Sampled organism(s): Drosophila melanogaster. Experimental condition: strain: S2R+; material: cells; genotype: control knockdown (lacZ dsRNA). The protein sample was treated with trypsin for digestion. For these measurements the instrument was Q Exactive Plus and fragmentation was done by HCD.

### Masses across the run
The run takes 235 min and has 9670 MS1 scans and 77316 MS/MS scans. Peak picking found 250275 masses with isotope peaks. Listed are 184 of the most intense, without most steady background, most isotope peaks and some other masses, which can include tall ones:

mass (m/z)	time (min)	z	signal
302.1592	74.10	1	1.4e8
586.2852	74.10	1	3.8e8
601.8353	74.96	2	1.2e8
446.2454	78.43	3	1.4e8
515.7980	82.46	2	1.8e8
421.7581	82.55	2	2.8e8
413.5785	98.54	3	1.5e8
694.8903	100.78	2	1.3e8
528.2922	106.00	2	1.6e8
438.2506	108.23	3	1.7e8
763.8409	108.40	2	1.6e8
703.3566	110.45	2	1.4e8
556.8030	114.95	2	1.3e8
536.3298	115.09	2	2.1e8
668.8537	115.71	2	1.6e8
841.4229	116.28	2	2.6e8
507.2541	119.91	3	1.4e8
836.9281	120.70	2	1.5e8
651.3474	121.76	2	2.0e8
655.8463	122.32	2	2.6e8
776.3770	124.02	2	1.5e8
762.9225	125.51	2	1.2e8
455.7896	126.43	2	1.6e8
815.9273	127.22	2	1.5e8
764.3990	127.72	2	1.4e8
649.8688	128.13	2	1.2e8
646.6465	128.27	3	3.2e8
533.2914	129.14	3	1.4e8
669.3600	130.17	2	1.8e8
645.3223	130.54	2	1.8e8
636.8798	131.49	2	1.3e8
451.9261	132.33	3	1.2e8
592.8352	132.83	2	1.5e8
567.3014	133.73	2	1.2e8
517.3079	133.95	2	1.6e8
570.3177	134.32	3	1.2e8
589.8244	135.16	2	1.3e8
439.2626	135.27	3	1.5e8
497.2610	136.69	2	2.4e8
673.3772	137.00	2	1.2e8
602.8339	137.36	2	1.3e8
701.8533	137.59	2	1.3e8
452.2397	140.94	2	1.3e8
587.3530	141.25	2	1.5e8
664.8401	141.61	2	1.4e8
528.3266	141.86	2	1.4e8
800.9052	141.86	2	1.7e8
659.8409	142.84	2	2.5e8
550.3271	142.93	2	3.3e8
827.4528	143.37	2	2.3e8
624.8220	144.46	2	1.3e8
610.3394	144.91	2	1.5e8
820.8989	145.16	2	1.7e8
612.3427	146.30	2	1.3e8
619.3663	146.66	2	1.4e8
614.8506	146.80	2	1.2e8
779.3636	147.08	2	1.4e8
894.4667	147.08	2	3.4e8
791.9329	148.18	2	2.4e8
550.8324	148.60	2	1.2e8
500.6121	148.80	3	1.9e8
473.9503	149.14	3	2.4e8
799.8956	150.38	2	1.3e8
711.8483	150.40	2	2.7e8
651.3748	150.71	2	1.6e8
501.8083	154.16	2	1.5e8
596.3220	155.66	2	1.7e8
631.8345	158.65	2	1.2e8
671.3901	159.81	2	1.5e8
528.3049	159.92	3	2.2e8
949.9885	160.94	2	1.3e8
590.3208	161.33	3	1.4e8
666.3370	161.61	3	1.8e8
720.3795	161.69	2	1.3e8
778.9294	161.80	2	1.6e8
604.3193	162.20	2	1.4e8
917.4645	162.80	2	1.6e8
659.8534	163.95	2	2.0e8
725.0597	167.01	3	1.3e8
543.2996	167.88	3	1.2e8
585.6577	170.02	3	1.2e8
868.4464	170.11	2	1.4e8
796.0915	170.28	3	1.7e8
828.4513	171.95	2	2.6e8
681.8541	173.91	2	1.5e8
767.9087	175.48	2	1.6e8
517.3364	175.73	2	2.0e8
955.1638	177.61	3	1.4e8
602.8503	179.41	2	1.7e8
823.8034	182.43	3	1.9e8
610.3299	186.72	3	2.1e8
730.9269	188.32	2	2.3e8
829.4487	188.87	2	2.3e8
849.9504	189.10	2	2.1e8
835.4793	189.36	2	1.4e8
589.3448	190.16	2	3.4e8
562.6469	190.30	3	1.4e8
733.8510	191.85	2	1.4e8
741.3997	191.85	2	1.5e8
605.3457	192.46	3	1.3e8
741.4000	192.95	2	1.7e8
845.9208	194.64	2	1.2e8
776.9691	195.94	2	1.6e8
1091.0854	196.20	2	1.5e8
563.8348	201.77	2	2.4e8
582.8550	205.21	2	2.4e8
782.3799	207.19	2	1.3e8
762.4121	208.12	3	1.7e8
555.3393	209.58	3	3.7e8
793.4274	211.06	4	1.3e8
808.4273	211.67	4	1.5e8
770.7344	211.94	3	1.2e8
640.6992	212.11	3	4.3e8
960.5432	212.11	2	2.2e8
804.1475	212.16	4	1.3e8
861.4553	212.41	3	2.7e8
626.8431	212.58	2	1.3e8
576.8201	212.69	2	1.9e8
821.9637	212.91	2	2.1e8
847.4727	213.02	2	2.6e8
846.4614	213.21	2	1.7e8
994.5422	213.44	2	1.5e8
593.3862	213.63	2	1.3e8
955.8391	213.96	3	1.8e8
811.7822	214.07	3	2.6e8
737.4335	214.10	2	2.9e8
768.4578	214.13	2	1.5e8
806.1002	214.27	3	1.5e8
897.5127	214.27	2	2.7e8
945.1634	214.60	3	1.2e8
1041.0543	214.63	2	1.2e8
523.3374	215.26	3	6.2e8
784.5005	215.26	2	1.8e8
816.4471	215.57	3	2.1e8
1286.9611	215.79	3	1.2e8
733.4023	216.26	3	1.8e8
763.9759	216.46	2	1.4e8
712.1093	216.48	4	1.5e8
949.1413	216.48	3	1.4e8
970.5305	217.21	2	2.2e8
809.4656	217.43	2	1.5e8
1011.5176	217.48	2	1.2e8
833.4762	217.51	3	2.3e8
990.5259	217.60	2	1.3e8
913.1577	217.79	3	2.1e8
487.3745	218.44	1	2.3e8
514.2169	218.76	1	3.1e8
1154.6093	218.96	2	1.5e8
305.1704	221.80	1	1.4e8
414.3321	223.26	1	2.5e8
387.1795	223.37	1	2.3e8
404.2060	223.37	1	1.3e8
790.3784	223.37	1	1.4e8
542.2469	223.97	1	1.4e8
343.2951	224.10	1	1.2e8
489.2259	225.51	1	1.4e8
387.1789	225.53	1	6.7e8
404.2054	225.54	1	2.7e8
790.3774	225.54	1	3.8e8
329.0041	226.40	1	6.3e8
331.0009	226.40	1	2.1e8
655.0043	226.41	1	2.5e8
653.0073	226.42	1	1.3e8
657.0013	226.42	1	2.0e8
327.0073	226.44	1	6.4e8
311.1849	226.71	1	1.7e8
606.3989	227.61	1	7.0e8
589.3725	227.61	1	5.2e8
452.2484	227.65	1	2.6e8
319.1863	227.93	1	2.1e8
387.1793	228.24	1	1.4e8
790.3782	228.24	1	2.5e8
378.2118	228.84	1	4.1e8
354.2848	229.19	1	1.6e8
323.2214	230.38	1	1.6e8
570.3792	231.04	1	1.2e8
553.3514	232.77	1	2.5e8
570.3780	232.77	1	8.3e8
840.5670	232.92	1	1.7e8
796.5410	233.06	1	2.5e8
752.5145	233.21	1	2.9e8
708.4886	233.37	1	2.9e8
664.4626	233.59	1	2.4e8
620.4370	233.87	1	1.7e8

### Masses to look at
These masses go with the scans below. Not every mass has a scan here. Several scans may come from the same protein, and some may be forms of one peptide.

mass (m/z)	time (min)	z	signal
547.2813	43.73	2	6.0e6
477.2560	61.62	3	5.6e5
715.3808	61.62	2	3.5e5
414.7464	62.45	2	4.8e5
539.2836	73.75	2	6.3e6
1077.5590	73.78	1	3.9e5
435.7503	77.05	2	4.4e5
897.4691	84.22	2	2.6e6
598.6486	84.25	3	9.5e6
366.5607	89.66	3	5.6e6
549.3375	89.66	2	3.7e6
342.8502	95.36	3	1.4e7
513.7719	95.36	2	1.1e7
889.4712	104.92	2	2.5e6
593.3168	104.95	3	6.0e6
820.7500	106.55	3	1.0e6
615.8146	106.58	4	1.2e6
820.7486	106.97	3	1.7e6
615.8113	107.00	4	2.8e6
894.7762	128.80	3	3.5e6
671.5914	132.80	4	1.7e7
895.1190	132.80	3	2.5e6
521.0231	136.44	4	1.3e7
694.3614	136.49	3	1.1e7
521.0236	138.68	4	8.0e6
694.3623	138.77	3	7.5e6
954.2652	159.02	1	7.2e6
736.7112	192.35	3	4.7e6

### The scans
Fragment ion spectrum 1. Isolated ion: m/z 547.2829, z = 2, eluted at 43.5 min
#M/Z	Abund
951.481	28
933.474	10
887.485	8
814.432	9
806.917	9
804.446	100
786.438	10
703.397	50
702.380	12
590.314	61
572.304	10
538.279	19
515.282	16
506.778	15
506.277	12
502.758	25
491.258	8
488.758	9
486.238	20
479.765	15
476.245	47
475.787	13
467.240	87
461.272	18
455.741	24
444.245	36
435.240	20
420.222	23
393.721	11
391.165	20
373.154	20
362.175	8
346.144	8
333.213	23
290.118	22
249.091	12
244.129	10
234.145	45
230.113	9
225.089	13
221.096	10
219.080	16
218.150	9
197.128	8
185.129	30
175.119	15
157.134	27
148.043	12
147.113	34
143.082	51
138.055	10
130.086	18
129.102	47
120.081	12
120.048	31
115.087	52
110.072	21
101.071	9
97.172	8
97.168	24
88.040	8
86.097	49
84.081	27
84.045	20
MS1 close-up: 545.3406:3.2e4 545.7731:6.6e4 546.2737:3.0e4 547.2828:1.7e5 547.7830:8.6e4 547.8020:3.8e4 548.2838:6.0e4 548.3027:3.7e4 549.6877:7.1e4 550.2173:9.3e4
Ion assignments: y1 147.11, y2 234.15, y3 333.21, y4 461.27, y5 590.31, y6 703.40, y7 804.45, y8 951.48, y8 2+ 476.25, b2 143.08, b3 290.12, b4 391.17, y1-H2O 129.10, y1-NH3 130.09, y4-NH3 444.25, y5-H2O 572.30, y7-H2O 786.44, y7-H2O 2+ 393.72, y8-CH4SO 887.49, y8-H2O 933.47, y8-H2O 2+ 467.24, y9-H2O 2+ 502.76, b4-H2O 373.15, b5-H2O 486.24, a2 115.09, p-CH4SO 2+ 515.28, p-H2O 2+ 538.28, internal-AM(ox) 219.08, internal-M(ox)T-CO 221.10, internal-M(ox)T 249.09, internal-M(ox)TI 362.18, immonium E-H2O 84.05, immonium K-NH3 84.08, immonium L/I 86.10, immonium Q 101.07
Call: AAM(ox)TIEQVSK - 0.99
Source protein: Alanine--tRNA ligase, cytoplasmic (AlaRS, Q9VLM8)

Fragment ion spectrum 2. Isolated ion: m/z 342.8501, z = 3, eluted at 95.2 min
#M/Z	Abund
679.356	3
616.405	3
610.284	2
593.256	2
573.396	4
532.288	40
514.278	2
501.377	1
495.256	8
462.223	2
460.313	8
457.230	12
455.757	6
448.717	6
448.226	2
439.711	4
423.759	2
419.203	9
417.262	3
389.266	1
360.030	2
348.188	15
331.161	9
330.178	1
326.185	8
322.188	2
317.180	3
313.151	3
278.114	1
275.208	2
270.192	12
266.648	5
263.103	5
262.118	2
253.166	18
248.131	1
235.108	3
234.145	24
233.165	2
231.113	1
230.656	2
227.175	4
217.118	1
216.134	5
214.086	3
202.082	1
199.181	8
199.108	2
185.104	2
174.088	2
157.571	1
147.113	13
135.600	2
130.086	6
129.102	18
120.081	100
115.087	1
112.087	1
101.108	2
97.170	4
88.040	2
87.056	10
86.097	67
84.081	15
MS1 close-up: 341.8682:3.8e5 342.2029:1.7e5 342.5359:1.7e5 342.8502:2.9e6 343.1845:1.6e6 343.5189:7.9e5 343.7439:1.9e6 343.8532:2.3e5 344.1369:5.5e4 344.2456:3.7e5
Ion assignments: y1 147.11, y2 234.15, y3 348.19, y4 495.26, y4 2+ 248.13, y5 610.28, y7 2+ 457.23, b2 270.19, b2 2+ 135.60, b3 417.26, b4 532.29, b4 2+ 266.65, b5 679.36, y1-H2O 129.10, y1-NH3 130.09, y2-H2O 216.13, y2-NH3 217.12, y3-H2O 330.18, y3-NH3 331.16, y5-NH3 593.26, y7-H2O 2+ 448.23, y7-NH3 2+ 448.72, b2-NH3 253.17, b4-H2O 514.28, a3 389.27, internal-NS-CO 174.09, internal-NS 202.08, internal-FD-CO 235.11, internal-FN 262.12, internal-FD 263.10, internal-RFD 419.20, immonium K-NH3 84.08, immonium L/I 86.10, immonium N 87.06, immonium D 88.04, immonium K 101.11, immonium R-NH3 112.09, immonium F 120.08
Call: LRFDFNSK - 0.99
Source protein: Alanine--tRNA ligase, cytoplasmic (AlaRS, Q9VLM8)

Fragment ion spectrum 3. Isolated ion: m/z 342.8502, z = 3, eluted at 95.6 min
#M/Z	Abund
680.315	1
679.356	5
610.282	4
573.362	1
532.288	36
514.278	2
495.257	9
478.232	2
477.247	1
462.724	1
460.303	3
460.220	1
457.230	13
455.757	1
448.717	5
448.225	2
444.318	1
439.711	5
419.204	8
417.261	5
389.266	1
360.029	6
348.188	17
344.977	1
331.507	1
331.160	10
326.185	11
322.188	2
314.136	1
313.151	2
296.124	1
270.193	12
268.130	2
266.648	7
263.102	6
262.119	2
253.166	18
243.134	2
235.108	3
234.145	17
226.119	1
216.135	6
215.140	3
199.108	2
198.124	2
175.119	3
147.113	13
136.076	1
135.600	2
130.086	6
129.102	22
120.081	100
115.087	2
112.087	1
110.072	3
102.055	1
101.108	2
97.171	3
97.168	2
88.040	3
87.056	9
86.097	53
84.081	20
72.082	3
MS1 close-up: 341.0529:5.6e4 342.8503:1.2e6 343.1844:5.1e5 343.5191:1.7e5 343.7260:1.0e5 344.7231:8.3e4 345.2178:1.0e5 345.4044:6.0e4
Same precursor as scan 2 and at about the same time. Shared peaks include scan 2's b4 2+, b5, y1, y2, y3, y4, y5 and y7 2+.
Ion assignments: y1 147.11, y2 234.15, y3 348.19, y4 495.26, y5 610.28, y7 2+ 457.23, b2 270.19, b2 2+ 135.60, b3 417.26, b4 532.29, b4 2+ 266.65, b5 679.36, y1-H2O 129.10, y1-NH3 130.09, y2-H2O 216.14, y3-NH3 331.16, y4-H2O 477.25, y4-NH3 478.23, y7-H2O 2+ 448.23, y7-NH3 2+ 448.72, b2-NH3 253.17, b4-H2O 514.28, a3 389.27, internal-FD-CO 235.11, internal-FN 262.12, internal-FD 263.10, internal-RFD 419.20, immonium K-NH3 84.08, immonium L/I 86.10, immonium N 87.06, immonium D 88.04, immonium K 101.11, immonium R-NH3 112.09, immonium F 120.08
Call: LRFDFNSK - 0.99
Source protein: Alanine--tRNA ligase, cytoplasmic (AlaRS, Q9VLM8)

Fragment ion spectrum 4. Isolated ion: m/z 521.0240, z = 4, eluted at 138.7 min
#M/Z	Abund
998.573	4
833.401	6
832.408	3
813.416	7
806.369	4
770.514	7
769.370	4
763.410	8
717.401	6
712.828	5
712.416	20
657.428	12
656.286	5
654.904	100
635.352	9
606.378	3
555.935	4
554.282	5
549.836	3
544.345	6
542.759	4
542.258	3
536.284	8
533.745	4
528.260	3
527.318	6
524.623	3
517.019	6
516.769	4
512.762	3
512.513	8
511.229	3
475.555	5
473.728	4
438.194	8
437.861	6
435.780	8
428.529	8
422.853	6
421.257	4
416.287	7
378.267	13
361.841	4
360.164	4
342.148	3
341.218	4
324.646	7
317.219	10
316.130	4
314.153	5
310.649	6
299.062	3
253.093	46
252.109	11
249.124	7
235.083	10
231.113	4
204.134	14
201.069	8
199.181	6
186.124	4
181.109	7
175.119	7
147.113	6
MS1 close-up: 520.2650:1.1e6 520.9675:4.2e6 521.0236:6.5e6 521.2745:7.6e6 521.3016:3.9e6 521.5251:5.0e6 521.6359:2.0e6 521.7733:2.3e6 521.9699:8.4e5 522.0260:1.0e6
Ion assignments: y1 147.11, y2 204.13, y3 317.22, y4 416.29, y5 544.35, y6 657.43, y7 770.51, y8 998.57, y12 2+ 717.40, b2 252.11, b5 511.23, b6 2+ 324.65, b7 2+ 360.16, b8 832.41, b9 2+ 473.73, b10 2+ 542.26, b10 3+ 361.84, b11 2+ 656.29, b11 3+ 437.86, b12 2+ 712.83, b12 3+ 475.56, b13 2+ 769.37, b14 2+ 833.40, b14 3+ 555.94, y2-H2O 186.12, y5-NH3 527.32, b2-NH3 235.08, b6-NH3 2+ 316.13, b10-NH3 2+ 533.75, p-NH3 4+ 516.77, internal-LQV 341.22, b11 3+ M+1 438.19, p-NH3 4+ M+1 517.02, b10 2+ M+1 542.76
Call: NHSATHALNHC(nem)LLQVLGK - 0.99
Source protein: Alanine--tRNA ligase, cytoplasmic (AlaRS, Q9VLM8)

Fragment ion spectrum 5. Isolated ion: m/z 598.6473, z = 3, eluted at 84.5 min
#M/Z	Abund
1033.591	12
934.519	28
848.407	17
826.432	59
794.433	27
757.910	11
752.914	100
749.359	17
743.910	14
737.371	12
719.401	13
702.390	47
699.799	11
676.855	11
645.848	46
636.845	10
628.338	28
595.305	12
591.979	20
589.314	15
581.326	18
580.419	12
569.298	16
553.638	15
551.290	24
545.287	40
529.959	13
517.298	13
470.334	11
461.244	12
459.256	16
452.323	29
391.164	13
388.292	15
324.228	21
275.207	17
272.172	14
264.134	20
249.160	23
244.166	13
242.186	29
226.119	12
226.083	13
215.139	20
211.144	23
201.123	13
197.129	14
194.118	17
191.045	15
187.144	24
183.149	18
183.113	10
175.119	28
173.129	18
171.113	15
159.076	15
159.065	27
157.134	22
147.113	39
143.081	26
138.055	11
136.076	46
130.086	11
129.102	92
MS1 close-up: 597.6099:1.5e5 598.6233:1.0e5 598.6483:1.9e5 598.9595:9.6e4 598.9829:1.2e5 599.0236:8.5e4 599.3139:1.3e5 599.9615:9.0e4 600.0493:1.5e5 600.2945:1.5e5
Relative to scan 1, the neutral mass is about 700.37 Da heavier. Shared peaks include scan 1's b2, b4 and y1. Shifted by that mass, divided by the ion's charge: that scan's y2 to 934.52 (y8 here), y3 to 1033.59 (y9 here), y8 2+ to 826.43 (y14 2+ here).
Ion assignments: y1 147.11, y8 934.52, y9 1033.59, y9 2+ 517.30, y10 2+ 581.33, y11 2+ 645.85, y12 2+ 702.39, y13 2+ 752.91, y14 2+ 826.43, y14 3+ 551.29, b2 143.08, b4 391.16, y1-H2O 129.10, y1-NH3 130.09, y11-H2O 2+ 636.85, y13-H2O 2+ 743.91, y14-CH4SO 2+ 794.43, b3-CH4SO 226.12
Call: AAM(ox)TIEQVSKTEQLTK - 0.99
Source protein: Alanine--tRNA ligase, cytoplasmic (AlaRS, Q9VLM8)

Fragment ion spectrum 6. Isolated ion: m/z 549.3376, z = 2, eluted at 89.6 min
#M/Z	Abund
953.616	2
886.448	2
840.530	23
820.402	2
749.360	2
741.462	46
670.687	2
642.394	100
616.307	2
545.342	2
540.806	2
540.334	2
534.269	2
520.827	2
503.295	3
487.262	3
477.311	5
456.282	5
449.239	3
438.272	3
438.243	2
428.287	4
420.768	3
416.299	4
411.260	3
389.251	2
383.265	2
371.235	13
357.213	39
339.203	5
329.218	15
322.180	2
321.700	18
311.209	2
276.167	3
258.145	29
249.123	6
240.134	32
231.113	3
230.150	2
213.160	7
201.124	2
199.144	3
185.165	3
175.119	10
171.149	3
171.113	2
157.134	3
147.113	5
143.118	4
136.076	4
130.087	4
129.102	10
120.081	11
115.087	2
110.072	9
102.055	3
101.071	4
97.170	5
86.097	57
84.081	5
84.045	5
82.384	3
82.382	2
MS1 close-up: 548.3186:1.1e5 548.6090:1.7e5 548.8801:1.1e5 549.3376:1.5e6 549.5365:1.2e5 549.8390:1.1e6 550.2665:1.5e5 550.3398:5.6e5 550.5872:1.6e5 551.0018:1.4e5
Ion assignments: y1 175.12, y3 416.30, y4 545.34, y5 642.39, y5 2+ 321.70, y6 741.46, y6 2+ 371.24, y7 840.53, y7 2+ 420.77, y8 953.62, y8 2+ 477.31, y9 2+ 520.83, b3 258.15, b4 357.21, b5 456.28, b3-H2O 240.13, b4-H2O 339.20, b5-H2O 438.27, a3 230.15, a4 329.22, a5 428.29, p-H2O 2+ 540.33, internal-VV-CO 171.15, internal-LV-CO 185.17, internal-VV 199.14, internal-SL 201.12, internal-LV 213.16, immonium E-H2O 84.05, immonium K-NH3 84.08, immonium L/I 86.10, immonium E 102.06
Call: GSLVVPEKLR - 0.99
Source protein: Alanine--tRNA ligase, cytoplasmic (AlaRS, Q9VLM8)

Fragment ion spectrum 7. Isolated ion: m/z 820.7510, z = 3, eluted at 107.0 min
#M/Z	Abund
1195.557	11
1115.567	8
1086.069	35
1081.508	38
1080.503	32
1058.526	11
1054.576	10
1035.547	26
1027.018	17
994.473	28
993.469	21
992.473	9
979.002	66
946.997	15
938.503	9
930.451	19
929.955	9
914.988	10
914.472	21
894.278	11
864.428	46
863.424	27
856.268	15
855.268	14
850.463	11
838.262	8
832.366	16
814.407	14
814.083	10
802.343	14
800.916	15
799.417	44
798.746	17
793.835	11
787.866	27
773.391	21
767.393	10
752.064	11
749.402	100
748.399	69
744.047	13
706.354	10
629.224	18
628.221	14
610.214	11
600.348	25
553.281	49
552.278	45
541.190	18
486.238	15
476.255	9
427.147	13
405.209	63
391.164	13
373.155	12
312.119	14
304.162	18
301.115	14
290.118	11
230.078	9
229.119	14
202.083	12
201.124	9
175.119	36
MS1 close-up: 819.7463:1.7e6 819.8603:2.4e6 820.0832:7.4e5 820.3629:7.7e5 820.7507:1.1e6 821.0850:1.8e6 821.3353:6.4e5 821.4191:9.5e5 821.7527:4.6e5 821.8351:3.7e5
Compared with scan 5, the neutral mass is about 666.31 Da heavier. The peaks in common include that scan's b4. Moved by the same mass, divided by the ion's charge: scan 5's y9 2+ to 850.46 (y14 2+ here), y11 2+ to 979.00 (y16 2+ here), y12 2+ to 1035.55 (y17 2+ here), y13 2+ to 1086.07 (y18 2+ here), y14 3+ to 773.39 (y19 3+ here).
Ion assignments: y7 914.47, y13 2+ 800.92, y14 2+ 850.46, y16 2+ 979.00, y17 2+ 1035.55, y18 2+ 1086.07, y19 3+ 773.39, b3 290.12, b4 391.16, y12-H2O 2+ 748.40, y17-NH3 2+ 1027.02, b4-H2O 373.16, b5-H2O 486.24, b10-NH3 1058.53, p-CH4SO 3+ 799.42
Call: AAM(ox)TIEQVSKTEQLTKEM(ox)VYK - 0.90
Source protein: Alanine--tRNA ligase, cytoplasmic (AlaRS, Q9VLM8)

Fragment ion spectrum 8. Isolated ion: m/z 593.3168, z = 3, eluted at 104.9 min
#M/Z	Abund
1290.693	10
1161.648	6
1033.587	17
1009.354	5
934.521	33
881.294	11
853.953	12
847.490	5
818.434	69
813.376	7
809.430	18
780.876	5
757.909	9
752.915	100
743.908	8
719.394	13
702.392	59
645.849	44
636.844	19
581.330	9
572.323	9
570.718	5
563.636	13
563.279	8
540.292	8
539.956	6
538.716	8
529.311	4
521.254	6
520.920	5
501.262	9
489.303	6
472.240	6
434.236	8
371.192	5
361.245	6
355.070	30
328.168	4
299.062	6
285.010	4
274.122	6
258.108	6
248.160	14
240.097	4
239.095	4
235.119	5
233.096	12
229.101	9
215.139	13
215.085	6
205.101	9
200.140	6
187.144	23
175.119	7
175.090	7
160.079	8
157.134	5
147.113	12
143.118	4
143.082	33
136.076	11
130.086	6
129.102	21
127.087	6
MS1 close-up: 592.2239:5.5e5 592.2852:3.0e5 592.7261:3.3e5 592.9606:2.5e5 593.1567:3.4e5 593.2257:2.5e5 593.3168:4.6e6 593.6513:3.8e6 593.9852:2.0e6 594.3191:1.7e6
Against scan 5, the neutral mass is about 15.99 Da lighter. Recurring here: that scan's b2, y1, y8, y9, y10 2+, y11 2+, y12 2+ and y13 2+. Shifted by that mass, divided by the ion's charge: scan 5's y14 2+ to 818.43.
Ion assignments: y1 147.11, y2 248.16, y3 361.25, y4 489.30, y6 719.39, y7 847.49, y8 934.52, y9 1033.59, y10 1161.65, y10 2+ 581.33, y11 1290.69, y11 2+ 645.85, y12 2+ 702.39, y13 2+ 752.92, y14 2+ 818.43, y15 2+ 853.95, b2 143.08, b3 274.12, y1-H2O 129.10, y1-NH3 130.09, y10-H2O 2+ 572.32, y11-H2O 2+ 636.84, y13-H2O 2+ 743.91, y14-H2O 2+ 809.43, internal-TI-CO 187.14, internal-MT-CO 205.10, internal-MT-H2O 215.09, internal-TI 215.14, internal-MT 233.10, internal-EQ-H2O 240.10, internal-EQ 258.11, internal-IEQ 371.19, internal-TIEQ 472.24
Call: AAMTIEQVSKTEQLTK - 0.99
Source protein: Alanine--tRNA ligase, cytoplasmic (AlaRS, Q9VLM8)

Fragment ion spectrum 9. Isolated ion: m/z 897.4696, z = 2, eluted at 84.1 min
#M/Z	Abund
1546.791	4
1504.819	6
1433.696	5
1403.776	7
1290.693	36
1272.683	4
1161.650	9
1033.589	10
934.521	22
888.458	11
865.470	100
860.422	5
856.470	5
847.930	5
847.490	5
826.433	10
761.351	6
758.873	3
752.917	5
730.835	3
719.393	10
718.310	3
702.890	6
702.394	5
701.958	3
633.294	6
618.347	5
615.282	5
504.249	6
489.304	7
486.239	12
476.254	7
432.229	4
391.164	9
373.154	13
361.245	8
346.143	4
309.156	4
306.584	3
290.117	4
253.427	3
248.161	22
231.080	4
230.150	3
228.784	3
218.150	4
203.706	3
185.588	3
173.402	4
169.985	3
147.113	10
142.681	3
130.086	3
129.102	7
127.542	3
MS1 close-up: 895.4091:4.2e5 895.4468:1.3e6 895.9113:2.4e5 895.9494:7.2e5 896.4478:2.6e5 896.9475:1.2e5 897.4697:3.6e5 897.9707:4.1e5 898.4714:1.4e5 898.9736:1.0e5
The same neutral mass as scan 5, at another charge and at about the same time. Recurring here: that scan's b4, y1, y8, y9, y12 2+, y13 2+ and y14 2+.
Ion assignments: y1 147.11, y2 248.16, y3 361.25, y4 489.30, y5 618.35, y6 719.39, y7 847.49, y8 934.52, y9 1033.59, y10 1161.65, y11 1290.69, y12 1403.78, y12 2+ 702.39, y13 1504.82, y13 2+ 752.92, y14 2+ 826.43, b3 290.12, b4 391.16, b5 504.25, b6 633.29, b7 761.35, b8 860.42, b13 1433.70, b14 1546.79, y1-H2O 129.10, y1-NH3 130.09, y2-H2O 230.15, y11-H2O 1272.68, b4-H2O 373.15, b5-H2O 486.24, b6-H2O 615.28, a5 476.25, p-CH4SO 2+ 865.47, p-H2O 2+ 888.46, y12 2+ M+1 702.89
Call: AAM(ox)TIEQVSKTEQLTK - 0.99
Source protein: Alanine--tRNA ligase, cytoplasmic (AlaRS, Q9VLM8)

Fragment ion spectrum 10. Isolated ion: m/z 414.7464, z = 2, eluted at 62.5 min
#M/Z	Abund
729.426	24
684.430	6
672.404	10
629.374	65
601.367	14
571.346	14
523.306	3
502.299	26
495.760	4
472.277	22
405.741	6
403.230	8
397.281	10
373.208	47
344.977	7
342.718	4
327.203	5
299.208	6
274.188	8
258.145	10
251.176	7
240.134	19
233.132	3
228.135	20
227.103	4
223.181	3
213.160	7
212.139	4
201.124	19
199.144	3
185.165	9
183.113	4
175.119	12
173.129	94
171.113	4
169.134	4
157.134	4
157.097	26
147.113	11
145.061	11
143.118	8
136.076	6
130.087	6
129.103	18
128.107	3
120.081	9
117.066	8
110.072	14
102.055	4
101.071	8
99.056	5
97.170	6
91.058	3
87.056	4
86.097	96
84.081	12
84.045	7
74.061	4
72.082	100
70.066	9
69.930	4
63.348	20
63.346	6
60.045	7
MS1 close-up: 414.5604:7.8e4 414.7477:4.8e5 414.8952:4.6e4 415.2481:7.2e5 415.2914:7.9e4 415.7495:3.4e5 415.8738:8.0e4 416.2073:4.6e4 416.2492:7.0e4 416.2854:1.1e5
Compared with scan 6, the neutral mass is about 269.18 Da lighter. Shared peaks include scan 6's b3. Shifted by that mass: that scan's y3 to 147.11 (y1 here), y5 to 373.21 (y3 here), y6 to 472.28 (y4 here), y7 to 571.35 (y5 here), y8 to 684.43 (y6 here).
Ion assignments: y1 147.11, y3 373.21, y4 472.28, y5 571.35, y6 684.43, y6 2+ 342.72, b2 145.06, b3 258.15, y1-H2O 129.10, y1-NH3 130.09, b3-H2O 240.13, a2 117.07, p-H2O 2+ 405.74, immonium S 60.05, immonium P 70.07, immonium V 72.08, immonium E-H2O 84.05, immonium K-NH3 84.08, immonium L/I 86.10, immonium E 102.06
Call: GSLVVPEK - 0.98
Source protein: Alanine--tRNA ligase, cytoplasmic (AlaRS, Q9VLM8)

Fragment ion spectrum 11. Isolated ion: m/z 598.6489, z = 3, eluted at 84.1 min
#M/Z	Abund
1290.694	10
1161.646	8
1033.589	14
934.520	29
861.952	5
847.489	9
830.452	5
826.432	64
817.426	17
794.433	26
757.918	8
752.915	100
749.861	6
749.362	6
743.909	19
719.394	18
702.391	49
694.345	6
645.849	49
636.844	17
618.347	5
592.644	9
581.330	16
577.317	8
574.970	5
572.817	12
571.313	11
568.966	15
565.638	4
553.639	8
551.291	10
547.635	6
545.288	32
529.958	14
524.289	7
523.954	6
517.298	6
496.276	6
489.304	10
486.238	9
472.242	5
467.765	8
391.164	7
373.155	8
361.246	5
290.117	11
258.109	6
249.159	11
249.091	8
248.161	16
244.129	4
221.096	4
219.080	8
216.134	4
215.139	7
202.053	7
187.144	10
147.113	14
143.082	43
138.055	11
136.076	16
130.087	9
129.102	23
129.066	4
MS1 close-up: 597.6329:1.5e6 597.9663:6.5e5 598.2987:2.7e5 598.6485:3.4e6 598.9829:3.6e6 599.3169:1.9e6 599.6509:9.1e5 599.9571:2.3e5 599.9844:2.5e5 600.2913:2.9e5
Same neutral mass as scan 9, in a different charge state and at about the same time. The peaks in common include that scan's y7, y8, y9, y10, y11, y12 2+, y13 2+ and y14 2+.
Ion assignments: y1 147.11, y2 248.16, y3 361.25, y4 489.30, y5 618.35, y6 719.39, y7 847.49, y8 934.52, y8 2+ 467.77, y9 1033.59, y9 2+ 517.30, y10 1161.65, y10 2+ 581.33, y11 1290.69, y11 2+ 645.85, y12 2+ 702.39, y13 2+ 752.92, y14 2+ 826.43, y14 3+ 551.29, y15 2+ 861.95, y15 3+ 574.97, b2 143.08, b3 290.12, b4 391.16, y1-H2O 129.10, y1-NH3 130.09, y10-NH3 2+ 572.82, y11-H2O 2+ 636.84, y13-H2O 2+ 743.91, y14-CH4SO 2+ 794.43, y14-H2O 2+ 817.43, b4-H2O 373.16, b5-H2O 486.24, p-CH4SO 3+ 577.32, p-H2O 3+ 592.64, internal-TI-CO 187.14, internal-TI 215.14, internal-SK 216.13, internal-AM(ox) 219.08, internal-M(ox)T-CO 221.10, internal-M(ox)T 249.09, internal-EQ 258.11, internal-TIEQ 472.24
Call: AAM(ox)TIEQVSKTEQLTK - 0.99
Source protein: Alanine--tRNA ligase, cytoplasmic (AlaRS, Q9VLM8)

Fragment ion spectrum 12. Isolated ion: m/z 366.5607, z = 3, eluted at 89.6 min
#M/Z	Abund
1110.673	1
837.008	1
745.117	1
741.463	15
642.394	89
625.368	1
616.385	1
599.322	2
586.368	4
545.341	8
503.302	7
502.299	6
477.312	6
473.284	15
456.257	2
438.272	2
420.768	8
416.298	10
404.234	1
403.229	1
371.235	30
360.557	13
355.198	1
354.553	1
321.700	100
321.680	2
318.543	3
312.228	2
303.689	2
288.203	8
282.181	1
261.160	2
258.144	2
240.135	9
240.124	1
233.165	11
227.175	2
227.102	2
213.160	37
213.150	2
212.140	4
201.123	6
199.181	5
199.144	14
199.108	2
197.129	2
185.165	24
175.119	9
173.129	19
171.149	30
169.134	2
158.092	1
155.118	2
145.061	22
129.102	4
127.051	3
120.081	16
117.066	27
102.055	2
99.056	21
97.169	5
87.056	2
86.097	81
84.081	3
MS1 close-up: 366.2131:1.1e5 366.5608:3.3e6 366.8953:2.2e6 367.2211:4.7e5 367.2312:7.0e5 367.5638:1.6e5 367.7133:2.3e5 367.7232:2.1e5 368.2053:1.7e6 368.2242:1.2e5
The same neutral mass as scan 6, in a different charge state and at about the same time. Shared peaks include scan 6's y3, y4, y5, y5 2+, y6, y6 2+, y7 2+ and y8 2+.
Ion assignments: y1 175.12, y2 288.20, y3 416.30, y4 545.34, y5 642.39, y5 2+ 321.70, y6 741.46, y6 2+ 371.24, y7 2+ 420.77, y8 2+ 477.31, y8 3+ 318.54, b2 145.06, b3 258.14, y1-NH3 158.09, y5-NH3 625.37, b2-H2O 127.05, b3-H2O 240.14, b5-H2O 438.27, a2 117.07, p-H2O 3+ 360.56, internal-VP-CO 169.13, internal-VV-CO 171.15, internal-SL-CO 173.13, internal-LV-CO 185.17, internal-VP 197.13, internal-PE-CO 199.11, internal-VV 199.14, internal-SL 201.12, internal-LV 213.16, internal-PE 227.10, internal-LVV 312.23, internal-PEK 355.20, immonium K-NH3 84.08, immonium L/I 86.10, immonium E 102.06
Call: GSLVVPEKLR - 0.99
Source protein: Alanine--tRNA ligase, cytoplasmic (AlaRS, Q9VLM8)

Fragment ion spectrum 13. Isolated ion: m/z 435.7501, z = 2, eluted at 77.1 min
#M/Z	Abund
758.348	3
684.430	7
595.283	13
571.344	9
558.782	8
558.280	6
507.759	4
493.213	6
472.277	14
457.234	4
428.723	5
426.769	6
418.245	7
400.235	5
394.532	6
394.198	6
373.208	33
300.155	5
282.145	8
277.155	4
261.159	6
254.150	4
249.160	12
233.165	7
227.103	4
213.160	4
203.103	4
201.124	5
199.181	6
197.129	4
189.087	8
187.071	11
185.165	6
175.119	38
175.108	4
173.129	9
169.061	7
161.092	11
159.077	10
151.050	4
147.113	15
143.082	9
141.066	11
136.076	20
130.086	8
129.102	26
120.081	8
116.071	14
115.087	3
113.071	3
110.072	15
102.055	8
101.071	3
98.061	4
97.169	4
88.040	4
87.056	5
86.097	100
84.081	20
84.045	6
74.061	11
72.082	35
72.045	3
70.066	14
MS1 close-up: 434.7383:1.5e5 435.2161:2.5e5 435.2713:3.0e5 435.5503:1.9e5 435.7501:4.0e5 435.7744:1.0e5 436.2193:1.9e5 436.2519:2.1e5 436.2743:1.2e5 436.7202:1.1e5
Relative to scan 10, this peptide measures about 42.01 Da heavier. Shared peaks include scan 10's y1, y3, y4, y5 and y6. Moved by the same mass: scan 10's b2 to 187.07, b3 to 300.16.
Ion assignments: y1 147.11, y3 373.21, y4 472.28, y5 571.34, y6 684.43, b2 187.07, b3 300.16, y1-H2O 129.10, y1-NH3 130.09, b2-H2O 169.06, b3-H2O 282.15, a1 72.05, a2 159.08, internal-SL-CO 173.13, internal-LV-CO 185.17, internal-VP 197.13, internal-SL 201.12, internal-LV 213.16, internal-PE 227.10, immonium P 70.07, immonium V 72.08, immonium E-H2O 84.05, immonium K-NH3 84.08, immonium L/I 86.10, immonium E 102.06
Call: (ac)-GSLVVPEK - 0.80
Source protein: Alanine--tRNA ligase, cytoplasmic (AlaRS, Q9VLM8), if the peptide is right

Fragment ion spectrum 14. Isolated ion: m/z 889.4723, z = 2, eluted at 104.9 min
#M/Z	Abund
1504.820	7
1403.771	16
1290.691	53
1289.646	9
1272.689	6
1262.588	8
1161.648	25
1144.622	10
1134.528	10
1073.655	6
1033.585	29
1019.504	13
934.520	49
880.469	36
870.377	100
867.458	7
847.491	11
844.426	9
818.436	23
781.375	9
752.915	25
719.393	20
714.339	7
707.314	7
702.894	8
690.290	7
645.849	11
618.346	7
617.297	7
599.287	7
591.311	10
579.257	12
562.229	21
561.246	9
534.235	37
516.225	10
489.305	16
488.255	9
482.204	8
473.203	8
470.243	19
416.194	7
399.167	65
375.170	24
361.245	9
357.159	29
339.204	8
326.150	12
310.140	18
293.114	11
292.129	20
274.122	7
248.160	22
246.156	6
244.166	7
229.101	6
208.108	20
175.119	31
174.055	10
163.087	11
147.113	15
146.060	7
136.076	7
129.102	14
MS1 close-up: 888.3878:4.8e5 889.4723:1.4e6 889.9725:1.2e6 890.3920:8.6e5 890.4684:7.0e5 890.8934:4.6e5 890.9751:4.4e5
The same neutral mass as scan 8, at another charge and at about the same time. The peaks in common include scan 8's y7, y8, y9, y10, y11, y11 2+, y13 2+ and y14 2+.
Ion assignments: y1 147.11, y2 248.16, y3 361.25, y4 489.31, y5 618.35, y6 719.39, y7 847.49, y8 934.52, y9 1033.59, y10 1161.65, y11 1290.69, y11 2+ 645.85, y12 1403.77, y13 1504.82, y13 2+ 752.92, y14 2+ 818.44, b3 274.12, b4 375.17, b5 488.26, b6 617.30, b8 844.43, b12 1289.65, y1-H2O 129.10, y10-NH3 1144.62, y11-H2O 1272.69, b4-H2O 357.16, b5-H2O 470.24, b6-H2O 599.29, p-H2O 2+ 880.47
Call: AAMTIEQVSKTEQLTK - 0.99
Source protein: Alanine--tRNA ligase, cytoplasmic (AlaRS, Q9VLM8)

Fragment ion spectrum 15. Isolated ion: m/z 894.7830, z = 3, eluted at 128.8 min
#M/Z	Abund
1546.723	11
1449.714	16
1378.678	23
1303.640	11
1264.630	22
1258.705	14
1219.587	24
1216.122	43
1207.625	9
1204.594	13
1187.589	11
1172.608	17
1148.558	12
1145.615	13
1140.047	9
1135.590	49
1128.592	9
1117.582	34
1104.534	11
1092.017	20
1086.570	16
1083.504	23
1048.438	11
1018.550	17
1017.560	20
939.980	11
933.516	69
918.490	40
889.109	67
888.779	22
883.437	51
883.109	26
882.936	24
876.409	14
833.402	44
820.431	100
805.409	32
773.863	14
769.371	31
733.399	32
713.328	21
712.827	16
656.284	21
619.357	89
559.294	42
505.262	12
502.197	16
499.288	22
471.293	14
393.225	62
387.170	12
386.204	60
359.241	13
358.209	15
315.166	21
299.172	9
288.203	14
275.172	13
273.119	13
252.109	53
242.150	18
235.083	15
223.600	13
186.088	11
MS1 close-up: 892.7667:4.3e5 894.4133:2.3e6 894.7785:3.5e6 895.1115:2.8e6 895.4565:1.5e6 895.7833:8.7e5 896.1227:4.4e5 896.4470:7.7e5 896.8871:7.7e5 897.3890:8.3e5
Compared with scan 4, this peptide measures about 601.26 Da heavier. The peaks in common include scan 4's b2, b11 2+, b12 2+, b13 2+ and b14 2+. Shifted by that mass: that scan's y2 to 805.41 (y7 here), y3 to 918.49 (y8 here), y4 to 1017.56 (y9 here), y5 to 1145.62 (y10 here), y6 to 1258.71 (y11 here).
Ion assignments: y2 275.17, y4 505.26, y7 805.41, y8 918.49, y9 1017.56, y10 1145.62, y11 1258.71, y18 2+ 1086.57, y20 2+ 1172.61, y21 2+ 1216.12, b2 252.11, b10 1083.50, b11 2+ 656.28, b12 2+ 712.83, b13 2+ 769.37, b14 2+ 833.40, b15 2+ 882.94, b21 2+ 1204.59, y3-H2O 386.20, y10-NH3 1128.59, b2-NH3 235.08, p-H2O 3+ 888.78, p-NH3 3+ 889.11, internal-ALN 299.17, b12 2+ M+1 713.33
Call: NHSATHALNHC(nem)LLQVLGKDTEQK - 0.99
Source protein: Alanine--tRNA ligase, cytoplasmic (AlaRS, Q9VLM8)

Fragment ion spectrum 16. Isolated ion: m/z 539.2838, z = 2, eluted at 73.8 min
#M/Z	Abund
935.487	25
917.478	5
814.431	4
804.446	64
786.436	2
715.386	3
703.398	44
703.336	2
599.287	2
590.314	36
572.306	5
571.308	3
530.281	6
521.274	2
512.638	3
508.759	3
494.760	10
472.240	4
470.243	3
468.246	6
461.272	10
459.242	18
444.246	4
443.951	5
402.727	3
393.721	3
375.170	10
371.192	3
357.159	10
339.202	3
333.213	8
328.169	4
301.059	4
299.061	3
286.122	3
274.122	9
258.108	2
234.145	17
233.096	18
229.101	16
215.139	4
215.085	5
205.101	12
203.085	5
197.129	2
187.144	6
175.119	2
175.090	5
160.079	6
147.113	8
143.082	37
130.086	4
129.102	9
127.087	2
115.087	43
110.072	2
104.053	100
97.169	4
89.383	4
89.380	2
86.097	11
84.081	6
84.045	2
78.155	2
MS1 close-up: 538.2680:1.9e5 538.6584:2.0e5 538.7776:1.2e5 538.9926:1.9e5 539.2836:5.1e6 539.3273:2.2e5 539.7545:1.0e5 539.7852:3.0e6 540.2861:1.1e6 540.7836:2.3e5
Compared with scan 1, the neutral mass is about 16.00 Da lighter. Recurring here: that scan's b2, y1, y2, y3, y4, y5, y6 and y7. Shifted by that mass, divided by the ion's charge: scan 1's b3 to 274.12, b4 to 375.17, y8 to 935.49, y8 2+ to 468.25.
Ion assignments: y1 147.11, y2 234.15, y3 333.21, y4 461.27, y5 590.31, y6 703.40, y7 804.45, y7 2+ 402.73, y8 935.49, y8 2+ 468.25, b2 143.08, b3 274.12, b4 375.17, y1-H2O 129.10, y1-NH3 130.09, y4-NH3 444.25, y5-H2O 572.31, y7-H2O 786.44, y7-H2O 2+ 393.72, y8-H2O 917.48, y8-H2O 2+ 459.24, y9-H2O 2+ 494.76, b4-H2O 357.16, b5-H2O 470.24, b6-H2O 599.29, a2 115.09, p-H2O 2+ 530.28, internal-AM-CO 175.09, internal-TI-CO 187.14, internal-TI-H2O 197.13, internal-AM 203.09, internal-MT-CO 205.10, internal-MT-H2O 215.09, internal-TI 215.14, internal-MT 233.10, internal-EQ 258.11, internal-IEQ 371.19, internal-TIEQ 472.24, immonium E-H2O 84.05, immonium K-NH3 84.08, immonium L/I 86.10, immonium M 104.05
Call: AAMTIEQVSK - 0.99
Source protein: Alanine--tRNA ligase, cytoplasmic (AlaRS, Q9VLM8)

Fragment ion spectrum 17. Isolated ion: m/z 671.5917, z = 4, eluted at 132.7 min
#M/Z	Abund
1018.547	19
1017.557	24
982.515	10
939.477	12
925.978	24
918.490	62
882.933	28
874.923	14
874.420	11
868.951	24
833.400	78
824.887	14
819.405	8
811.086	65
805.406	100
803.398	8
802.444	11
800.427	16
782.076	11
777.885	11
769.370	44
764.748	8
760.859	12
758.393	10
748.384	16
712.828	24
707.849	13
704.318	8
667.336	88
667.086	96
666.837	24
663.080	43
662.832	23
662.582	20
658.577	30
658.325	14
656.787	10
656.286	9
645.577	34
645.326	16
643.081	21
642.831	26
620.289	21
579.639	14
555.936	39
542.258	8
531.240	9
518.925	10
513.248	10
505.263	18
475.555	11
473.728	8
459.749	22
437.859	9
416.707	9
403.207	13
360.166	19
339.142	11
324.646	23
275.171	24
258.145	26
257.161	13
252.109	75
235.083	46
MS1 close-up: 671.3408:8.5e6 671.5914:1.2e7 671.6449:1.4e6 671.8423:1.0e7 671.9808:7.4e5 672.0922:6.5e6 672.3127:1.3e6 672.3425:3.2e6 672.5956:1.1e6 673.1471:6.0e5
Ion assignments: y2 275.17, y4 505.26, y5 620.29, y6 748.38, y7 805.41, y7 2+ 403.21, y8 918.49, y8 2+ 459.75, y9 1017.56, y13 2+ 800.43, y14 2+ 868.95, y14 3+ 579.64, y15 2+ 925.98, y16 2+ 982.52, y19 3+ 758.39, y20 3+ 782.08, y21 3+ 811.09, y22 4+ 642.83, b2 252.11, b3 339.14, b6 2+ 324.65, b7 2+ 360.17, b8 2+ 416.71, b9 2+ 473.73, b10 2+ 542.26, b11 2+ 656.29, b11 3+ 437.86, b12 2+ 712.83, b12 3+ 475.56, b13 2+ 769.37, b13 3+ 513.25, b14 2+ 833.40, b14 3+ 555.94, b15 2+ 882.93, b16 2+ 939.48, b21 3+ 803.40, y2-H2O 257.16, y2-NH3 258.15, b2-NH3 235.08, b12-NH3 2+ 704.32, b13-NH3 2+ 760.86, b14-NH3 2+ 824.89, b15-NH3 2+ 874.42, p-H2O 4+ 666.84, p-NH3 4+ 667.09, y22 4+ M+1 643.08, b11 2+ M+1 656.79, p-NH3 4+ M+1 667.34, b15-NH3 2+ M+1 874.92
Call: NHSATHALNHC(nem)LLQVLGKDTEQK at M+1 - 0.99
Source protein: Alanine--tRNA ligase, cytoplasmic (AlaRS, Q9VLM8)

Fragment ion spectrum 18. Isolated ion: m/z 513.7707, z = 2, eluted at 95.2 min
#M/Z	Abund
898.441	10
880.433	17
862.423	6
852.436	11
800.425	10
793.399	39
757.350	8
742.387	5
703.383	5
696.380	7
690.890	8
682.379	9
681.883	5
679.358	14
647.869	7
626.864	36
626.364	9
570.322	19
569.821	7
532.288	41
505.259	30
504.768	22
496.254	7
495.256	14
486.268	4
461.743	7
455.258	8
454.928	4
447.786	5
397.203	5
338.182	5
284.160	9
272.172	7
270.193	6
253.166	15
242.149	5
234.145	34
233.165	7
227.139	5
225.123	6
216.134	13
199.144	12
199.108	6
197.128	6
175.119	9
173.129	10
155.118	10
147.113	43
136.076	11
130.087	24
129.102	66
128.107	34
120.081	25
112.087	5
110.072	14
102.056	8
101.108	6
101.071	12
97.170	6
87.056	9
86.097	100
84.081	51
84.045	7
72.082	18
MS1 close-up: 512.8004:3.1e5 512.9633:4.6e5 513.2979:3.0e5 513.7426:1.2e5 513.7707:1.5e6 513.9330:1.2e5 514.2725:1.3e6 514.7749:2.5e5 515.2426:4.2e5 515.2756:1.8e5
Same neutral mass as scan 2, in a different charge state and at about the same time. Shared peaks include scan 2's b2, b4, b5, y1, y2 and y4.
Ion assignments: y1 147.11, y2 234.15, y4 495.26, y6 757.35, b2 270.19, b4 532.29, b5 679.36, b6 793.40, b6 2+ 397.20, b7 880.43, y1-H2O 129.10, y1-NH3 130.09, y2-H2O 216.13, b2-NH3 253.17, b7-H2O 862.42, a7 852.44, p-H2O 2+ 504.77, p-NH3 2+ 505.26, immonium K-NH3 84.08, immonium L/I 86.10, immonium N 87.06, immonium K 101.11, immonium R-NH3 112.09, immonium F 120.08
Call: LRFDFNSK - 0.99
Source protein: Alanine--tRNA ligase, cytoplasmic (AlaRS, Q9VLM8)

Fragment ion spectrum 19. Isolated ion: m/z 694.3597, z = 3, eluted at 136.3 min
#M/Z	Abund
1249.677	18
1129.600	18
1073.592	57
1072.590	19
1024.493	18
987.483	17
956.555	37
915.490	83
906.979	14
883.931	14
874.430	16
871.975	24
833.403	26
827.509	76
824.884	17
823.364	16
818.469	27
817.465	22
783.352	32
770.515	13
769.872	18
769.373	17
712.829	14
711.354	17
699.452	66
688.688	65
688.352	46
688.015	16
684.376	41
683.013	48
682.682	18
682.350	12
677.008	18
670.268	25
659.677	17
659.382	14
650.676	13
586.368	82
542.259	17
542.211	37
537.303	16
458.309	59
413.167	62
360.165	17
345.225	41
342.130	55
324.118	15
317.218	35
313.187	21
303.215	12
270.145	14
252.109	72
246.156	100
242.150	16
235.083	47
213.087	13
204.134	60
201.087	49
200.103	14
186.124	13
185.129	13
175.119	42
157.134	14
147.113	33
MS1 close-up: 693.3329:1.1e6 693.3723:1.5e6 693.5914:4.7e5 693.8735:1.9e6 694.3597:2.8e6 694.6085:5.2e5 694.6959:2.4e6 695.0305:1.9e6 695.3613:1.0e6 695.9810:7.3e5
The same neutral mass as scan 4, at another charge, but 2 min earlier. Recurring here: scan 4's b10 2+, b12 2+, b13 2+, b14 2+, y1, y2, y3 and y7.
Ion assignments: y1 147.11, y2 204.13, y3 317.22, y7 770.52, y10 1249.68, y15 2+ 871.98, y16 2+ 915.49, b2 252.11, b7 2+ 360.17, b10 2+ 542.26, b12 2+ 712.83, b13 2+ 769.37, b14 2+ 833.40, y2-H2O 186.12, y16-NH3 2+ 906.98, b2-NH3 235.08, b14-NH3 2+ 824.88, p-NH3 3+ 688.69, b13 2+ M+1 769.87
Call: NHSATHALNHC(nem)LLQVLGK - 0.99
Source protein: Alanine--tRNA ligase, cytoplasmic (AlaRS, Q9VLM8)

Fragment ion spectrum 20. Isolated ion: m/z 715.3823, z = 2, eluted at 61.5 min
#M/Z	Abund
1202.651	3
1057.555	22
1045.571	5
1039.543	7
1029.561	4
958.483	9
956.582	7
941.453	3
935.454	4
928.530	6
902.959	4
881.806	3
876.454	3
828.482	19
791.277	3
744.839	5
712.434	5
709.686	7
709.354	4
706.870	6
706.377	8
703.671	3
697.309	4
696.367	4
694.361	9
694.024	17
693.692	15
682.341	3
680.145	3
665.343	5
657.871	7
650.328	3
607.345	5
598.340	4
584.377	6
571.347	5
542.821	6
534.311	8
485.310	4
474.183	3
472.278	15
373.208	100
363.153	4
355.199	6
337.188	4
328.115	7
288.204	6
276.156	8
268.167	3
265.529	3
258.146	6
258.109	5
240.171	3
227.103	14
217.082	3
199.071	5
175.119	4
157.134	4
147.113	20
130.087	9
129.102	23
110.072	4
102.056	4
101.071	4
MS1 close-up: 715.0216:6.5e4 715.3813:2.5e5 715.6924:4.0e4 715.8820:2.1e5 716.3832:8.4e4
Compared with scan 10, the neutral mass is about 601.27 Da heavier. The peaks in common include that scan's y1, y3, y4 and y5.
Ion assignments: y1 147.11, y2 276.16, y3 373.21, y4 472.28, y5 571.35, y8 828.48, y9 956.58, y10 2+ 542.82, y11 2+ 607.35, y12 2+ 657.87, b2 217.08, b4 474.18, b9 958.48, b10 1057.56, y1-H2O 129.10, y1-NH3 130.09, y2-H2O 258.15, y3-H2O 355.20, y10-NH3 2+ 534.31, y11-H2O 2+ 598.34, b2-H2O 199.07, b3-H2O 328.12, b9-NH3 941.45, b10-H2O 1039.54, a10 1029.56, p-H2O 2+ 706.38, p-NH3 2+ 706.87, internal-PE 227.10, internal-EQ 258.11, immonium Q 101.07, immonium E 102.06
Call: DTEQKGSLVVPEK - 0.99
Source protein: Alanine--tRNA ligase, cytoplasmic (AlaRS, Q9VLM8)

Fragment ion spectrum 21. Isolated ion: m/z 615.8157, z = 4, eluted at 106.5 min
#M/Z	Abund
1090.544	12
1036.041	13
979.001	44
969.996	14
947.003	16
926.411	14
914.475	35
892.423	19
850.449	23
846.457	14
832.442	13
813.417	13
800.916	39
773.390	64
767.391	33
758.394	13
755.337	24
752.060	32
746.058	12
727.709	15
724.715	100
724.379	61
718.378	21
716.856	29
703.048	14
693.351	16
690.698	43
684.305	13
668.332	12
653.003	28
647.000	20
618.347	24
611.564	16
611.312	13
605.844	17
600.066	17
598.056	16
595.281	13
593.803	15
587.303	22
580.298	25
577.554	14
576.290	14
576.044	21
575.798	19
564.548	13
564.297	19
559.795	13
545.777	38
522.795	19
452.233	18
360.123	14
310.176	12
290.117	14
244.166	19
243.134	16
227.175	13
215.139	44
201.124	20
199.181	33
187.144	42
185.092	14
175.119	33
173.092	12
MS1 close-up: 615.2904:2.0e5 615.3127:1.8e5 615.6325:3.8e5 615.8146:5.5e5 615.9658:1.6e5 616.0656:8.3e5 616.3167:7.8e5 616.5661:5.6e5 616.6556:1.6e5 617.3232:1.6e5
The same neutral mass as scan 7, at another charge and at about the same time. Recurring here: scan 7's b3, y13 2+, y14 2+, y16 2+ and y19 3+.
Ion assignments: y2 310.18, y6 813.42, y11 2+ 693.35, y13 2+ 800.92, y14 2+ 850.45, y16 2+ 979.00, y16 3+ 653.00, y17 3+ 690.70, y18 3+ 724.38, y19 3+ 773.39, y19 4+ 580.30, y20 4+ 598.06, b3 290.12, y16-CH4SO 2+ 947.00, y16-H2O 2+ 970.00, p-H2O 4+ 611.31, p-NH3 4+ 611.56, y18 3+ M+1 724.72
Call: AAM(ox)TIEQVSKTEQLTKEM(ox)VYK - 0.99
Source protein: Alanine--tRNA ligase, cytoplasmic (AlaRS, Q9VLM8)

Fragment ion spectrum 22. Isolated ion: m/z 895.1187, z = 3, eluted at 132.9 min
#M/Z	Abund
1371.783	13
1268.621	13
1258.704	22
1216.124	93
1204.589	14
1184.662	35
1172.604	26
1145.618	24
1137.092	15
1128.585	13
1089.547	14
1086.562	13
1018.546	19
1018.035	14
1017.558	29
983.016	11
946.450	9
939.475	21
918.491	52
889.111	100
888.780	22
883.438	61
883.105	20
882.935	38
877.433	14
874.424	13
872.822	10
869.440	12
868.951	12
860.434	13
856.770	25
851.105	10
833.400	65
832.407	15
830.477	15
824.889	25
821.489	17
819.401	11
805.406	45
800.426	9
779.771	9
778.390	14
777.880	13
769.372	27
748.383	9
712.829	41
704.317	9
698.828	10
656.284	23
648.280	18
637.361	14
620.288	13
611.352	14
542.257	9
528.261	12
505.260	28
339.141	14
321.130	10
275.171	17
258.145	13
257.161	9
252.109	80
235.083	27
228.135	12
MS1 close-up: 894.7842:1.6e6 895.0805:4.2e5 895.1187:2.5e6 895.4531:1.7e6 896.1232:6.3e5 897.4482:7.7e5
Ion assignments: y2 275.17, y4 505.26, y5 620.29, y6 748.38, y7 805.41, y8 918.49, y9 1017.56, y10 1145.62, y11 1258.70, y12 1371.78, y13 2+ 800.43, y14 2+ 868.95, y17 2+ 1018.04, y18 2+ 1086.56, y19 2+ 1137.09, y20 2+ 1172.60, y21 2+ 1216.12, y22 3+ 856.77, b2 252.11, b3 339.14, b6 648.28, b8 832.41, b9 946.45, b10 2+ 542.26, b11 2+ 656.28, b12 2+ 712.83, b13 2+ 769.37, b14 2+ 833.40, b15 2+ 882.94, b16 2+ 939.48, b19 2+ 1089.55, b21 2+ 1204.59, b22 2+ 1268.62, y2-H2O 257.16, y2-NH3 258.15, y10-NH3 1128.59, y14-NH3 2+ 860.43, b2-NH3 235.08, b3-H2O 321.13, b12-NH3 2+ 704.32, b14-NH3 2+ 824.89, b15-NH3 2+ 874.42, p-H2O 3+ 888.78, p-NH3 3+ 889.11, internal-LN 228.14, b15 2+ M+1 883.44
Call: NHSATHALNHC(nem)LLQVLGKDTEQK at M+1 - 0.99
Source protein: Alanine--tRNA ligase, cytoplasmic (AlaRS, Q9VLM8)

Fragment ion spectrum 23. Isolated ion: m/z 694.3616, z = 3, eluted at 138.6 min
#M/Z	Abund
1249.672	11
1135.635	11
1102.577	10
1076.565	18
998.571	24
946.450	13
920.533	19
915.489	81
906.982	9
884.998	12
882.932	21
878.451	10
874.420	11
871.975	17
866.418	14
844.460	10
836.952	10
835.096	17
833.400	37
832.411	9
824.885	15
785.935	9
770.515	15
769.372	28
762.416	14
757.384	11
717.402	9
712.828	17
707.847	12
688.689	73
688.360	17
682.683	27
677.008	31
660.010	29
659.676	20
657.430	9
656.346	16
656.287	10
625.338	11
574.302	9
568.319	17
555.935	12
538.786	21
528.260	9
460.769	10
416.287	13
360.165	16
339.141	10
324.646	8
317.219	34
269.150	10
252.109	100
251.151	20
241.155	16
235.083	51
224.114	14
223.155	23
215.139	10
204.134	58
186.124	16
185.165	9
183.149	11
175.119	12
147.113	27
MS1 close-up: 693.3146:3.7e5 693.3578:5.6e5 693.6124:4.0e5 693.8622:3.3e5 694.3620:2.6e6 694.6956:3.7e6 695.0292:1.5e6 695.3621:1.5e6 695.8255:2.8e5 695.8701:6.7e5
The same neutral mass as scan 4, at another charge and at about the same time. The peaks in common include that scan's y1, y2, y3, y4, y6, y7, y8 and y12 2+.
Ion assignments: y1 147.11, y2 204.13, y3 317.22, y4 416.29, y6 657.43, y7 770.52, y8 998.57, y9 1135.64, y9 2+ 568.32, y10 1249.67, y10 2+ 625.34, y12 2+ 717.40, y13 2+ 785.94, y15 2+ 871.98, y16 2+ 915.49, y17 3+ 656.35, b2 252.11, b3 339.14, b6 2+ 324.65, b7 2+ 360.17, b8 832.41, b9 946.45, b11 2+ 656.29, b12 2+ 712.83, b13 2+ 769.37, b14 2+ 833.40, b15 2+ 882.93, y2-H2O 186.12, y16-NH3 2+ 906.98, b2-NH3 235.08, b14-NH3 2+ 824.89, b15-NH3 2+ 874.42, a2 224.11, p-H2O 3+ 688.36, p-NH3 3+ 688.69
Call: NHSATHALNHC(nem)LLQVLGK - 0.99
Source protein: Alanine--tRNA ligase, cytoplasmic (AlaRS, Q9VLM8)

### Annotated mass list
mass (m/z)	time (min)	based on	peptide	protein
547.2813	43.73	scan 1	AAM(ox)TIEQVSK	AlaRS
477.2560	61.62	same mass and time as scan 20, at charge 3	DTEQKGSLVVPEK	AlaRS
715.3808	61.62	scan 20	DTEQKGSLVVPEK	AlaRS
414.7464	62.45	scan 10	GSLVVPEK	AlaRS
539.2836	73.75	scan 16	AAMTIEQVSK	AlaRS
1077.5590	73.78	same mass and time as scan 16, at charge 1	AAMTIEQVSK	AlaRS
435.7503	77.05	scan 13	(ac)-GSLVVPEK (uncertain)	AlaRS, if the peptide is right
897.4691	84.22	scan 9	AAM(ox)TIEQVSKTEQLTK	AlaRS
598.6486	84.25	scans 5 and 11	AAM(ox)TIEQVSKTEQLTK	AlaRS
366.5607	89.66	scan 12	GSLVVPEKLR	AlaRS
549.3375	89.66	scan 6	GSLVVPEKLR	AlaRS
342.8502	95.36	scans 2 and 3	LRFDFNSK	AlaRS
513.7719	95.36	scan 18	LRFDFNSK	AlaRS
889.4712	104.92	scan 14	AAMTIEQVSKTEQLTK	AlaRS
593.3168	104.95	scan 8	AAMTIEQVSKTEQLTK	AlaRS
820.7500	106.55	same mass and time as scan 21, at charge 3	AAM(ox)TIEQVSKTEQLTKEM(ox)VYK	AlaRS
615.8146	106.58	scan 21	AAM(ox)TIEQVSKTEQLTKEM(ox)VYK	AlaRS
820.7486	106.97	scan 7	AAM(ox)TIEQVSKTEQLTKEM(ox)VYK	AlaRS
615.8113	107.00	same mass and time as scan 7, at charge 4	AAM(ox)TIEQVSKTEQLTKEM(ox)VYK	AlaRS
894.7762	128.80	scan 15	NHSATHALNHC(nem)LLQVLGKDTEQK	AlaRS
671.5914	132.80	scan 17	NHSATHALNHC(nem)LLQVLGKDTEQK at M+1	AlaRS
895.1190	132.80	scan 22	NHSATHALNHC(nem)LLQVLGKDTEQK at M+1	AlaRS
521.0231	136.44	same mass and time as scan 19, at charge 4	NHSATHALNHC(nem)LLQVLGK	AlaRS
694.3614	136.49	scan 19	NHSATHALNHC(nem)LLQVLGK	AlaRS
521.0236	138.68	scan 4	NHSATHALNHC(nem)LLQVLGK	AlaRS
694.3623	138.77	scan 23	NHSATHALNHC(nem)LLQVLGK	AlaRS
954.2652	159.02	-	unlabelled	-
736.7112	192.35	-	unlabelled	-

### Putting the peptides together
- Scans 1, 2, 3, 4, 5, 6, 7, 8, 9, 10, 11, 12, 14, 15, 16, 17, 18, 19, 20, 21, 22 and 23: 9 peptides of Alanine--tRNA ligase, cytoplasmic (AlaRS, Q9VLM8). These scans cover residues 603-662 of its 966 residues. Scan 13 may belong here too.